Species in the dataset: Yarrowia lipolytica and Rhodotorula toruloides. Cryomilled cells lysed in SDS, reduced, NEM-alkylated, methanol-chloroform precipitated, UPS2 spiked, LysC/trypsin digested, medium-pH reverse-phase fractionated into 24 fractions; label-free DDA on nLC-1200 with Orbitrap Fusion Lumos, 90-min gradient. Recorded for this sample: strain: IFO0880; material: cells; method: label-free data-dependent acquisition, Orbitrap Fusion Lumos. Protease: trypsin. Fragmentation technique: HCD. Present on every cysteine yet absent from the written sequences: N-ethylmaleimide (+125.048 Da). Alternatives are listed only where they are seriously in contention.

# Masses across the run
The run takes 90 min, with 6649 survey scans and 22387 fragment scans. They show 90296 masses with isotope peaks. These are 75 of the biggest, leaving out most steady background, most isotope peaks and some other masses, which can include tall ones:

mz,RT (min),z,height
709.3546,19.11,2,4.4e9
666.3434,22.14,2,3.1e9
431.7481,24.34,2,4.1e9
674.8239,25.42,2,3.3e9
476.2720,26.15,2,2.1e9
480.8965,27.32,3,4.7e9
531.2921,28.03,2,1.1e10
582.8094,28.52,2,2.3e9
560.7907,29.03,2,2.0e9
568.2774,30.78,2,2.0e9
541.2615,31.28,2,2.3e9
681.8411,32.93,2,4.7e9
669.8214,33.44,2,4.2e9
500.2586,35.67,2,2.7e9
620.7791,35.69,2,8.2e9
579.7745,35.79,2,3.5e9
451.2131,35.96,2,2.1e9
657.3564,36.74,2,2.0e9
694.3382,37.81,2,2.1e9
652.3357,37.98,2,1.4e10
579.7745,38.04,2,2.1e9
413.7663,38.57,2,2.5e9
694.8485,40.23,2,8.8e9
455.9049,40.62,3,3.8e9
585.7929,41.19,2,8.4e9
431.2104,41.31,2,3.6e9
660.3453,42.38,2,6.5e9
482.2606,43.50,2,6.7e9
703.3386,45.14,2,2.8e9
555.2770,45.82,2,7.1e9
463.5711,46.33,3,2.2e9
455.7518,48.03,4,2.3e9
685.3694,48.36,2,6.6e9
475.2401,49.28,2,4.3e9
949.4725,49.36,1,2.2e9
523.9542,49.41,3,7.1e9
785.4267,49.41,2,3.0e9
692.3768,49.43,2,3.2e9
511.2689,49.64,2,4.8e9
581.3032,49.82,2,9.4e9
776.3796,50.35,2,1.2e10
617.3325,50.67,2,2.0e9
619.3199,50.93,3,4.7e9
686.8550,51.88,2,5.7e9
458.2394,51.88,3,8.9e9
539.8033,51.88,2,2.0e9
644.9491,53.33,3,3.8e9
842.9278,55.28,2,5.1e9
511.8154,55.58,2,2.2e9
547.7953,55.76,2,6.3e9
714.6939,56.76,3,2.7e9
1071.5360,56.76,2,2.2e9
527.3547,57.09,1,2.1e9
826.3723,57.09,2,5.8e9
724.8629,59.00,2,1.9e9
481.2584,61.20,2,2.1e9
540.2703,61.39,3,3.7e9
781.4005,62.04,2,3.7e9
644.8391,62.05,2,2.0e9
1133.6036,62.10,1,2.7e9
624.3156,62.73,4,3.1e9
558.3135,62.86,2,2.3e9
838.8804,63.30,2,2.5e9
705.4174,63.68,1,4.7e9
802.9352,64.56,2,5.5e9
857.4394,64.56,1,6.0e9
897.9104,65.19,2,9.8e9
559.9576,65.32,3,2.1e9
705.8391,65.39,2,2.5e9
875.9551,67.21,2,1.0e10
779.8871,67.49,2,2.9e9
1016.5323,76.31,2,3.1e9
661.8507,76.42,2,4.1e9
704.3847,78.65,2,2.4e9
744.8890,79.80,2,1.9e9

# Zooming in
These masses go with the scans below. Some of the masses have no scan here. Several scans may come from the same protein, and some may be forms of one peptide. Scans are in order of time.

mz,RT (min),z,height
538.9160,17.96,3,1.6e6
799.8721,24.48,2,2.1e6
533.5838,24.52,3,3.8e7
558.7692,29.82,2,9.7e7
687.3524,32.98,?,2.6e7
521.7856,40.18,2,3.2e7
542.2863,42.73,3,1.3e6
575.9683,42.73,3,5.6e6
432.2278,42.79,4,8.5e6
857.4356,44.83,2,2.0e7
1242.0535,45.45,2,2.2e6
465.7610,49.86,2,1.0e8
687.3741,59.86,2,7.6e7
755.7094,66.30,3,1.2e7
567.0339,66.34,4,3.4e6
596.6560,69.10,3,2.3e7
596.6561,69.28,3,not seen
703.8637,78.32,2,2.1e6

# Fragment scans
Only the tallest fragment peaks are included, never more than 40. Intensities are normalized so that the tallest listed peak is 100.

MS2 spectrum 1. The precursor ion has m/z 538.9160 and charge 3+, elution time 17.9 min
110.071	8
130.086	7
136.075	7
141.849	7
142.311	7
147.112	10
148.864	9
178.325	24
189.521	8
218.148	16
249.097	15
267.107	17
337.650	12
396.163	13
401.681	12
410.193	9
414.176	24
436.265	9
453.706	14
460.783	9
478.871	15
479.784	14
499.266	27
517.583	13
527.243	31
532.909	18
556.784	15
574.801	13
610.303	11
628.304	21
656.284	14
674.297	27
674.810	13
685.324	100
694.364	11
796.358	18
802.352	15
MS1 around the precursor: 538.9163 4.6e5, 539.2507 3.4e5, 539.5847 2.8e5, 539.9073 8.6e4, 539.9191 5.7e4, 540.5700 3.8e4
Possible identities:
1. EHFLM(ox)QQGEGSHAK: 0.99
Identified fragments: 110.07 = Imm-H, 130.09 = y1-17, 147.11 = y1, 218.15 = y2, 249.10 = b2-18, 267.11 = b2, 337.65 = b5^2+, 396.16 = b3-18, 401.68 = b6^2+, 414.18 = b3, 499.27 = y5, 517.58 = p-64^3+, 532.91 = p-18^3+, 610.30 = y6-18, 628.30 = y6, 656.28 = b5-18, 674.30 = b5, 674.81 = y12^2+, 685.32 = y7, 796.36 = y8-17, 802.35 = b6

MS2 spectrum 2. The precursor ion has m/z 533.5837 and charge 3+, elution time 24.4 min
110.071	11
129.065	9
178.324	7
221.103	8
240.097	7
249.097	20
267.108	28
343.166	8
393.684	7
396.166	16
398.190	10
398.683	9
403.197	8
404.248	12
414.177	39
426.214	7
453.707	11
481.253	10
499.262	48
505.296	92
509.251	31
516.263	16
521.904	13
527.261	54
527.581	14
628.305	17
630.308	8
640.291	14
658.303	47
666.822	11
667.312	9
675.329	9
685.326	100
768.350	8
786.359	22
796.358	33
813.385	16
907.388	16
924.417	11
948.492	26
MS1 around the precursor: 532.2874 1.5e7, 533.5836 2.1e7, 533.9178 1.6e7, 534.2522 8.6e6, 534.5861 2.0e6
Compared with scan 1, the neutral mass is about 16.00 Da lighter. Shared peaks include that scan's b2, b3, y5, y6 and y7. Moved by the same mass, divided by the ion's charge: that scan's b5 to 658.30, b6 to 786.36, b6^2+ to 393.68, y12^2+ to 666.82.
Possible identities:
1. EHFLMQQGEGSHAK: 0.99
Identified fragments: 110.07 = Imm-H, 249.10 = b2-18, 267.11 = b2, 343.17 = y7^2+, 393.68 = b6^2+, 396.17 = b3-18, 398.19 = y8-18^2+, 398.68 = y8-17^2+, 414.18 = b3, 481.25 = y5-18, 499.26 = y5, 509.25 = b4-18, 527.26 = b4, 527.58 = p-18^3+, 628.31 = y6, 630.31 = a5, 640.29 = b5-18, 658.30 = b5, 666.82 = y12^2+, 667.31 = y7-18, 685.33 = y7, 768.35 = b6-18, 786.36 = b6, 796.36 = y8-17, 813.39 = y8, 924.42 = y9-17

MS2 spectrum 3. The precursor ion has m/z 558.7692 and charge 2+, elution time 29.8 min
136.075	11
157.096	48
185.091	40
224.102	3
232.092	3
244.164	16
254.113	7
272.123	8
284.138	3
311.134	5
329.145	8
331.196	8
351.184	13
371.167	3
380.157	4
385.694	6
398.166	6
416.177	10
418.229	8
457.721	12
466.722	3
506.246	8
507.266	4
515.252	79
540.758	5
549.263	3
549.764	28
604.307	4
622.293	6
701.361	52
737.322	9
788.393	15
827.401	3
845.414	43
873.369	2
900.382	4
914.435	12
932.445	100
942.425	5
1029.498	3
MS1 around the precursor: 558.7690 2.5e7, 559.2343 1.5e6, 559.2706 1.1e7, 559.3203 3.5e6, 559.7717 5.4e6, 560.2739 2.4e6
Possible identities:
1. SPSGSPWSSPK: 0.99
Identified fragments: 157.10 = a2, 185.09 = b2, 232.09 = internal-SGS, 244.16 = y2, 254.11 = b3-18, 272.12 = b3, 284.14 = internal-PW, 311.13 = b4-18, 329.15 = b4, 331.20 = y3, 351.18 = y6^2+, 385.69 = y7-18^2+, 398.17 = b5-18, 416.18 = b5, 418.23 = y4, 457.72 = y9-18^2+, 466.72 = y9^2+, 506.25 = y10-18^2+, 515.25 = y10^2+, 549.76 = p-18^2+, 604.31 = y5, 701.36 = y6, 788.39 = y7, 827.40 = y8-18, 845.41 = y8, 873.37 = b9, 914.44 = y9-18, 932.45 = y9, 1029.50 = y10

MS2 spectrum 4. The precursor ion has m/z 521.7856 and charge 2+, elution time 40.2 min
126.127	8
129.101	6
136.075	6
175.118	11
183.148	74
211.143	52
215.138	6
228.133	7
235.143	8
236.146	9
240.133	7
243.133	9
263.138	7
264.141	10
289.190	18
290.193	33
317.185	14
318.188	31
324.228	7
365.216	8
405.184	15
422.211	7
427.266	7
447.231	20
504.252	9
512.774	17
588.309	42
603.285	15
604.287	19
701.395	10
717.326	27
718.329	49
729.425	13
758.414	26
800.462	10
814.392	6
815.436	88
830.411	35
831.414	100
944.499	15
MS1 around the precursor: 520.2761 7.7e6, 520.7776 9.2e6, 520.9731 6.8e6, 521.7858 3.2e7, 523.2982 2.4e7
Possible identities:
1. AGVGGLGDQIR: 0.99
Identified fragments: 175.12 = y1, 228.13 = b3, 512.77 = p-18^2+, 588.31 = y5, 701.40 = y6, 758.41 = y7, 815.44 = y8

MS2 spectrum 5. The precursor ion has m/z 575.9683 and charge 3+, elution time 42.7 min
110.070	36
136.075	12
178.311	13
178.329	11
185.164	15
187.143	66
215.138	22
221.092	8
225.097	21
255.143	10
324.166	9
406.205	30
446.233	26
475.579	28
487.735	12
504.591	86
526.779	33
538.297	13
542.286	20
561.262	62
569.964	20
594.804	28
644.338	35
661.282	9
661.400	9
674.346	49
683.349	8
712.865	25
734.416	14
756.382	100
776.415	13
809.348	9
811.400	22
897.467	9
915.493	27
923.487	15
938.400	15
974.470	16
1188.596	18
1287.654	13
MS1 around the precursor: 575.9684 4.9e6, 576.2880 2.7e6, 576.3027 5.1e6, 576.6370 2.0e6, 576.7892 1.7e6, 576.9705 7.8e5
Possible identities:
1. TLSHVTLYHIDSSPR: 0.99
Identified fragments: 110.07 = Imm-H, 136.08 = Imm-Y, 187.14 = a2, 215.14 = b2, 225.10 = internal-SH, 255.14 = y2-17, 324.17 = internal-SHV, 406.21 = y7^2+, 446.23 = y4, 475.58 = y12^3+, 487.74 = y8^2+, 504.59 = y13^3+, 526.78 = b9^2+, 538.30 = b5, 542.29 = y14^3+, 561.26 = y5, 569.96 = p-18^3+, 594.80 = y10^2+, 644.34 = y11^2+, 674.35 = y6, 712.87 = y12^2+, 734.42 = b7-18, 756.38 = y13^2+, 811.40 = y7, 915.49 = b8, 974.47 = y8, 1188.60 = y10, 1287.65 = y11

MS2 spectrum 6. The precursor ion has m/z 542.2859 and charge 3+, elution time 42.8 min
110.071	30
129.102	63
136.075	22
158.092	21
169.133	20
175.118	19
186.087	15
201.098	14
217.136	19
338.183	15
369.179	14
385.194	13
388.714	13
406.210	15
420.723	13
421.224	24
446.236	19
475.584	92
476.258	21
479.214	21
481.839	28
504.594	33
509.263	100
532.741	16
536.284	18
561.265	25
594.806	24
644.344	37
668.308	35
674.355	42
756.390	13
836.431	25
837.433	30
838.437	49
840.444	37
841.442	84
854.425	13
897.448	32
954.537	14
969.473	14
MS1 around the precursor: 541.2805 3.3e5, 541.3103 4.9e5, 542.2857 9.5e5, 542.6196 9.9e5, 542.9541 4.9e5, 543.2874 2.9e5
Against scan 5, the neutral mass is about 101.05 Da lighter. The two peak together, so the shorter may have broken off the longer in the ion source. The peaks in common include that scan's y5, y6, y7^2+, y10^2+, y11^2+, y12^3+, y13^2+ and y13^3+. Moved by the same mass, divided by the ion's charge: scan 5's b9^2+ to 476.26 (b8^2+ here).
Possible identities:
1. LSHVTLYHIDSSPR: 0.99
Identified fragments: 110.07 = Imm-H, 136.08 = Imm-Y, 158.09 = y1-17, 175.12 = y1, 338.18 = b3, 406.21 = y7^2+, 446.24 = y4, 475.58 = y12^3+, 476.26 = b8^2+, 504.59 = y13^3+, 536.28 = p-18^3+, 561.27 = y5, 594.81 = y10^2+, 644.34 = y11^2+, 674.36 = y6, 756.39 = y13^2+

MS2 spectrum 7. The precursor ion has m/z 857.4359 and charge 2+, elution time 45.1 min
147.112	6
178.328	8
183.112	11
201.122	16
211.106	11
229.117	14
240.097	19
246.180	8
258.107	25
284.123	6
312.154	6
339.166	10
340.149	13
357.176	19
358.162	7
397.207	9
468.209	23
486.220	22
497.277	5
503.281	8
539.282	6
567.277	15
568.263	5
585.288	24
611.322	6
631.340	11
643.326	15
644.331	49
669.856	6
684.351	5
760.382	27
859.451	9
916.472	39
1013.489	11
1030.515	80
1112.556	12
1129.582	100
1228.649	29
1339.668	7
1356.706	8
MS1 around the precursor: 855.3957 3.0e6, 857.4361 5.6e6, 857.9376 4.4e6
Possible identities:
1. EVEQVVNGVEQQEVK: 0.99
Identified fragments: 147.11 = y1, 201.12 = a2, 211.11 = b2-18, 229.12 = b2, 240.10 = internal-EQ-18, 246.18 = y2, 258.11 = internal-EQ, 339.17 = internal-VEQ-18, 340.15 = b3-18, 357.18 = internal-VEQ, 358.16 = b3, 468.21 = b4-18, 486.22 = b4, 503.28 = y4, 567.28 = b5-18, 568.26 = b5-17, 585.29 = b5, 631.34 = y5, 669.86 = y12-18^2+, 684.35 = b6, 760.38 = y6, 859.45 = y7, 916.47 = y8, 1013.49 = y9-17, 1030.52 = y9, 1112.56 = y10-17, 1129.58 = y10, 1228.65 = y11, 1356.71 = y12

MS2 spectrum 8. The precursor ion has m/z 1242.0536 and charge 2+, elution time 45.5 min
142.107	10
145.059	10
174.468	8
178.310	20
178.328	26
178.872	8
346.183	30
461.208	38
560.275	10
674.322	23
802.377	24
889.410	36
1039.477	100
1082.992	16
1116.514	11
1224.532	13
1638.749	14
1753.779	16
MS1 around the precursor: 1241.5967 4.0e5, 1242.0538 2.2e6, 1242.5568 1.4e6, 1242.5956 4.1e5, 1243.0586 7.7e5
Possible identities:
1. SGSSSPGGLDSGYNTNLSGANVDGGGR: 0.90
Identified fragments: 145.06 = b2, 346.18 = y4, 461.21 = y5, 560.28 = y6, 674.32 = y7, 802.38 = y9, 889.41 = y10, 1039.48 = y22^2+, 1082.99 = y23^2+, 1638.75 = y17, 1753.78 = y18

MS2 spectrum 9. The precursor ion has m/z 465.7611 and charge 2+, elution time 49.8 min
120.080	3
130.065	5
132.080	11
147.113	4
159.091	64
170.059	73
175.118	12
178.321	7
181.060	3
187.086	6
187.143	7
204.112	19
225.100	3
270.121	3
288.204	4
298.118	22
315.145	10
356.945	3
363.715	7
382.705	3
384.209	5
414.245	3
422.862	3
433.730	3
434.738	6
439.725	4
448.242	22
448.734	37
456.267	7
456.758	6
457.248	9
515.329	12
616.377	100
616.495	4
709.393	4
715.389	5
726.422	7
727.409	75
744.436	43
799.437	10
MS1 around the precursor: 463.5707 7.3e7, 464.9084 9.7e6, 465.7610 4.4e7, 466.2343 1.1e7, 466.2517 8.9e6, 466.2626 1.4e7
Possible identities:
1. WQTNLLR: 0.99
Identified fragments: 159.09 = Imm-W, 175.12 = y1, 288.20 = y2, 298.12 = b2-17, 315.15 = b2, 363.72 = y6-18^2+, 456.76 = p-18^2+, 457.25 = p-17^2+, 515.33 = y4, 616.38 = y5, 726.42 = y6-18, 727.41 = y6-17, 744.44 = y6

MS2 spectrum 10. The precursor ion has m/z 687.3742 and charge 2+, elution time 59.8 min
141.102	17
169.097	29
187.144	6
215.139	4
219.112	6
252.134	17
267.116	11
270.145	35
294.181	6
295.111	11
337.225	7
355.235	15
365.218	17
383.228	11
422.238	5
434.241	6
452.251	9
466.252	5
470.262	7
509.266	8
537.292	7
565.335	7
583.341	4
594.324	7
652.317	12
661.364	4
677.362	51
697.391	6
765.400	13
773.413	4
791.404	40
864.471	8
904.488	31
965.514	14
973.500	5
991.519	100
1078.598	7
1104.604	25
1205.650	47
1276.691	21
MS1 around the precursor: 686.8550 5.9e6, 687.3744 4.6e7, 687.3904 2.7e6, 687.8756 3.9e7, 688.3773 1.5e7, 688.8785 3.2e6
Possible identities:
1. PATISLNPASGAFK: 0.70
2. PATLSLNPASGAFK: 0.30
Identified fragments under the best match: 141.10 = a2, 169.10 = b2, 187.14 = internal-TI-28, 215.14 = internal-TI, 219.11 = internal-AF, 252.13 = b3-18, 270.15 = b3, 294.18 = y2, 355.24 = a4, 365.22 = y3, 383.23 = b4, 422.24 = y4, 452.25 = b5-18, 470.26 = b5, 509.27 = y5, 565.34 = b6-18, 583.34 = b6, 594.32 = y12-18^2+, 677.36 = y7, 697.39 = b7, 791.40 = y8, 904.49 = y9, 991.52 = y10, 1104.60 = y11, 1205.65 = y12, 1276.69 = y13

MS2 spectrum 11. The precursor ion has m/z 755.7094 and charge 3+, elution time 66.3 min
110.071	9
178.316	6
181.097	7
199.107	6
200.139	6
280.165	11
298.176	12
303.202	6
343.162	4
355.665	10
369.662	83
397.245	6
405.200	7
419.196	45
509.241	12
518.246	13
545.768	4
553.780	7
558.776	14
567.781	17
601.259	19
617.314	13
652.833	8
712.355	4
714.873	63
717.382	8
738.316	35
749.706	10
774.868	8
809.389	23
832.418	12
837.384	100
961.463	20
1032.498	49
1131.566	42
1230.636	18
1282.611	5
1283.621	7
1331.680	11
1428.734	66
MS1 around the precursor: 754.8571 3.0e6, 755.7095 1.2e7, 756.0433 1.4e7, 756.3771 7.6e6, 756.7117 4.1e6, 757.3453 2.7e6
Possible identities:
1. REDAEHVPTVVAEDVWEGVK: 0.99
Identified fragments: 110.07 = Imm-H, 181.10 = internal-PT-18, 199.11 = internal-PT, 280.17 = internal-VPT-18, 298.18 = internal-VPT, 303.20 = y3, 369.66 = b6^2+, 397.25 = internal-VPTV, 419.20 = b7^2+, 509.24 = b9-18^2+, 518.25 = b9^2+, 558.78 = b10-18^2+, 567.78 = b10^2+, 601.26 = b5, 617.31 = b11^2+, 652.83 = b12^2+, 714.87 = y13^2+, 738.32 = b6, 749.71 = p-18^3+, 774.87 = b14^2+, 809.39 = a7, 832.42 = y7, 837.38 = b7, 961.46 = y8, 1032.50 = y9, 1131.57 = y10, 1230.64 = y11, 1331.68 = y12, 1428.73 = y13

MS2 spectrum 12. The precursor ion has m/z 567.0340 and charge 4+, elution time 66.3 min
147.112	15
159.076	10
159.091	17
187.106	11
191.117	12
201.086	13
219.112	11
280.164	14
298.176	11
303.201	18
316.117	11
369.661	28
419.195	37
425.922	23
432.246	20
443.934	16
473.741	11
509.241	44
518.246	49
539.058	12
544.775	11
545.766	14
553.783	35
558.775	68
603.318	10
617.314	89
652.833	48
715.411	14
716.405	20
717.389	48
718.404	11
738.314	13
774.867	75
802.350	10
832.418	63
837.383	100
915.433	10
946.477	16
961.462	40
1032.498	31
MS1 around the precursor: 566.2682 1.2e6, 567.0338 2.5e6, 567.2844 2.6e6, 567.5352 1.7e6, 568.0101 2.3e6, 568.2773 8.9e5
The same neutral mass as scan 11, in a different charge state and at about the same time. Recurring here: that scan's b9^2+, b11^2+, b12^2+, b14^2+, y3, y7, y8 and y9.
Possible identities:
1. REDAEHVPTVVAEDVWEGVK: 0.99
Identified fragments: 147.11 = y1, 159.09 = Imm-W, 201.09 = internal-AE, 280.16 = internal-VPT-18, 298.18 = internal-VPT, 303.20 = y3, 369.66 = b6^2+, 419.20 = b7^2+, 432.25 = y4, 509.24 = b9-18^2+, 518.25 = b9^2+, 558.78 = b10-18^2+, 617.31 = b11^2+, 652.83 = b12^2+, 717.39 = y6, 738.31 = b6, 774.87 = b14^2+, 832.42 = y7, 837.38 = b7, 961.46 = y8, 1032.50 = y9

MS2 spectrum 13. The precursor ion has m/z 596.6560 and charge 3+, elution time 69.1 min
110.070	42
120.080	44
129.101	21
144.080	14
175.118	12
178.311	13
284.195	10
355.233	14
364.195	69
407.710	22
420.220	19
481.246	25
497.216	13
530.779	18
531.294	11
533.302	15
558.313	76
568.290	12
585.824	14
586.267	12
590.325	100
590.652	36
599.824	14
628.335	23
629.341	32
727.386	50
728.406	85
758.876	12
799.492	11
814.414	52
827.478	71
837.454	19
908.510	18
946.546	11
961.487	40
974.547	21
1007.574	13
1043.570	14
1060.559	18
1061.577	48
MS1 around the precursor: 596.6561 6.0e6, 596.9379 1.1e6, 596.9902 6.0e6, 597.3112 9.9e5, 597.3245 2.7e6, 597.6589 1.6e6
Possible identities:
1. DRFPLVVFSHGLSGTR: 0.99
Identified fragments: 110.07 = Imm-H, 120.08 = Imm-F, 175.12 = y1, 364.20 = y7^2+, 407.71 = y8^2+, 420.22 = y4, 481.25 = y9^2+, 530.78 = y10^2+, 531.29 = b9^2+, 533.30 = y5, 558.31 = y15^3+, 590.33 = y6, 590.65 = p-18^3+, 599.82 = b10^2+, 628.34 = b11^2+, 629.34 = b5, 727.39 = y7, 728.41 = b6, 814.41 = y8, 827.48 = b7, 946.55 = a8, 961.49 = y9, 974.55 = b8, 1043.57 = b9-18, 1060.56 = y10, 1061.58 = b9

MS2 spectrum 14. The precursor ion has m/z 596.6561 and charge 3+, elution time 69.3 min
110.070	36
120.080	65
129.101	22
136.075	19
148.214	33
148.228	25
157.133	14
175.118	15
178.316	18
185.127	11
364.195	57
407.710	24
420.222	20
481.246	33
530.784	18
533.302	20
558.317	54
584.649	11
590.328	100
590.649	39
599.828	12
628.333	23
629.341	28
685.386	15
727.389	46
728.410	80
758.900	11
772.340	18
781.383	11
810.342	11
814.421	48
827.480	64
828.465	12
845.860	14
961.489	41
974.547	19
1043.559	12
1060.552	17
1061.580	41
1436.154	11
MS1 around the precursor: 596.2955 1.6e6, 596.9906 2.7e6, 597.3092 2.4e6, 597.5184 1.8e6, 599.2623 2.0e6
The same precursor as scan 13 and at about the same time. Recurring here: scan 13's y7^2+, y8, y8^2+, y9, y9^2+, y10, y10^2+ and y15^3+.
Possible identities:
1. DRFPLVVFSHGLSGTR: 0.99
Identified fragments: 110.07 = Imm-H, 120.08 = Imm-F, 175.12 = y1, 364.20 = y7^2+, 407.71 = y8^2+, 420.22 = y4, 481.25 = y9^2+, 530.78 = y10^2+, 533.30 = y5, 558.32 = y15^3+, 590.33 = y6, 590.65 = p-18^3+, 599.83 = b10^2+, 628.33 = b11^2+, 629.34 = b5, 685.39 = y13^2+, 727.39 = y7, 728.41 = b6, 814.42 = y8, 827.48 = b7, 828.47 = y15-17^2+, 961.49 = y9, 974.55 = b8, 1043.56 = b9-18, 1060.55 = y10, 1061.58 = b9

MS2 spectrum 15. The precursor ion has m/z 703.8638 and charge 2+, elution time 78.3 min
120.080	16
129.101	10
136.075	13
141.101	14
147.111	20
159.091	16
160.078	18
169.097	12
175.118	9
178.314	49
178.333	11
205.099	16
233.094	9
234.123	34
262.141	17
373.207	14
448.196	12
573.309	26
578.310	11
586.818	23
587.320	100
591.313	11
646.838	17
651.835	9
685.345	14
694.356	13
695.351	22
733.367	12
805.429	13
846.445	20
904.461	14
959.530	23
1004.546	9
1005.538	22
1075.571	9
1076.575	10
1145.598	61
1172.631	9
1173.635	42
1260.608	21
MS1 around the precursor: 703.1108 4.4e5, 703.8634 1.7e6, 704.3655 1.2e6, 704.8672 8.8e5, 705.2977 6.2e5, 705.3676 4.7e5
Possible identities:
1. NFWLLRWEDK: 0.99
Identified fragments: 120.08 = Imm-F, 129.10 = y1-18, 147.11 = y1, 159.09 = Imm-W, 234.12 = a2, 262.14 = y2, 448.20 = b3, 573.31 = b8^2+, 646.84 = y9^2+, 695.35 = p-17^2+, 733.37 = y5, 846.45 = y6, 959.53 = y7, 1145.60 = b8, 1260.61 = b9

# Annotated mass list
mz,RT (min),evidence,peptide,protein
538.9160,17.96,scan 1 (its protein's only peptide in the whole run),EHFLM(ox)QQGEGSHAK,DNA-directed RNA polymerase III subunit RPC3 (A0A0K3CD82) (rests on one peptide)
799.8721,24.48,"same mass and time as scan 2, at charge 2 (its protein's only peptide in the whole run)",EHFLMQQGEGSHAK,DNA-directed RNA polymerase III subunit RPC3 (A0A0K3CD82) (rests on one peptide)
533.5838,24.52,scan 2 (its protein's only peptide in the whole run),EHFLMQQGEGSHAK,DNA-directed RNA polymerase III subunit RPC3 (A0A0K3CD82) (rests on one peptide)
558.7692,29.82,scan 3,SPSGSPWSSPK,CCCH zinc finger and SMR domain containing protein (A0A2T0AHS7)
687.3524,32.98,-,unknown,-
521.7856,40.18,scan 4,AGVGGLGDQIR,ATP-dependent 26S proteasome regulatory subunit (A0A0K3CHI5)
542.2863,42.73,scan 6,LSHVTLYHIDSSPR,WHIM1 domain-containing protein (A0A0K3CF73)
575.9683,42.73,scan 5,TLSHVTLYHIDSSPR,WHIM1 domain-containing protein (A0A0K3CF73)
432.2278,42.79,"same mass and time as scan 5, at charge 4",TLSHVTLYHIDSSPR,WHIM1 domain-containing protein (A0A0K3CF73)
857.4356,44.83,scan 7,EVEQVVNGVEQQEVK,WHIM1 domain-containing protein (A0A0K3CF73)
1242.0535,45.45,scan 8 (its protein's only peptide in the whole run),SGSSSPGGLDSGYNTNLSGANVDGGGR,non-specific serine/threonine protein kinase (A0A0K3CGR2) (rests on one peptide)
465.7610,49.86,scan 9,WQTNLLR,WHIM1 domain-containing protein (A0A0K3CF73)
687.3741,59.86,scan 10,PATISLNPASGAFK (I or L uncertain),CCCH zinc finger and SMR domain containing protein (A0A2T0AHS7)
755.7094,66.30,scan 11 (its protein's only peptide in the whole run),REDAEHVPTVVAEDVWEGVK,HAD-like domain-containing protein (A0A2T0A8A2) (rests on one peptide)
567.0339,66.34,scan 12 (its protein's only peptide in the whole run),REDAEHVPTVVAEDVWEGVK,HAD-like domain-containing protein (A0A2T0A8A2) (rests on one peptide)
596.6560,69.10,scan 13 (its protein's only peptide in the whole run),DRFPLVVFSHGLSGTR,Putative phospholipase (A0A061AL53) (rests on one peptide)
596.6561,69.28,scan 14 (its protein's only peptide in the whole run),DRFPLVVFSHGLSGTR,Putative phospholipase (A0A061AL53) (rests on one peptide)
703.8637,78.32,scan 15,NFWLLRWEDK,WHIM1 domain-containing protein (A0A0K3CF73)

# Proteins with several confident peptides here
- Scans 3 and 10: 2 peptides of CCCH zinc finger and SMR domain containing protein (AAT19DRAFT_8627, A0A2T0AHS7). These scans cover residues 208-232 of its 977 residues.
- Scans 5, 6, 7, 9 and 15: 5 peptides of WHIM1 domain-containing protein (FGENESH: predicted gene_5.581, A0A0K3CF73). These scans cover residues 198-204, 217-226, 277-291 and 582-596 of its 608 residues.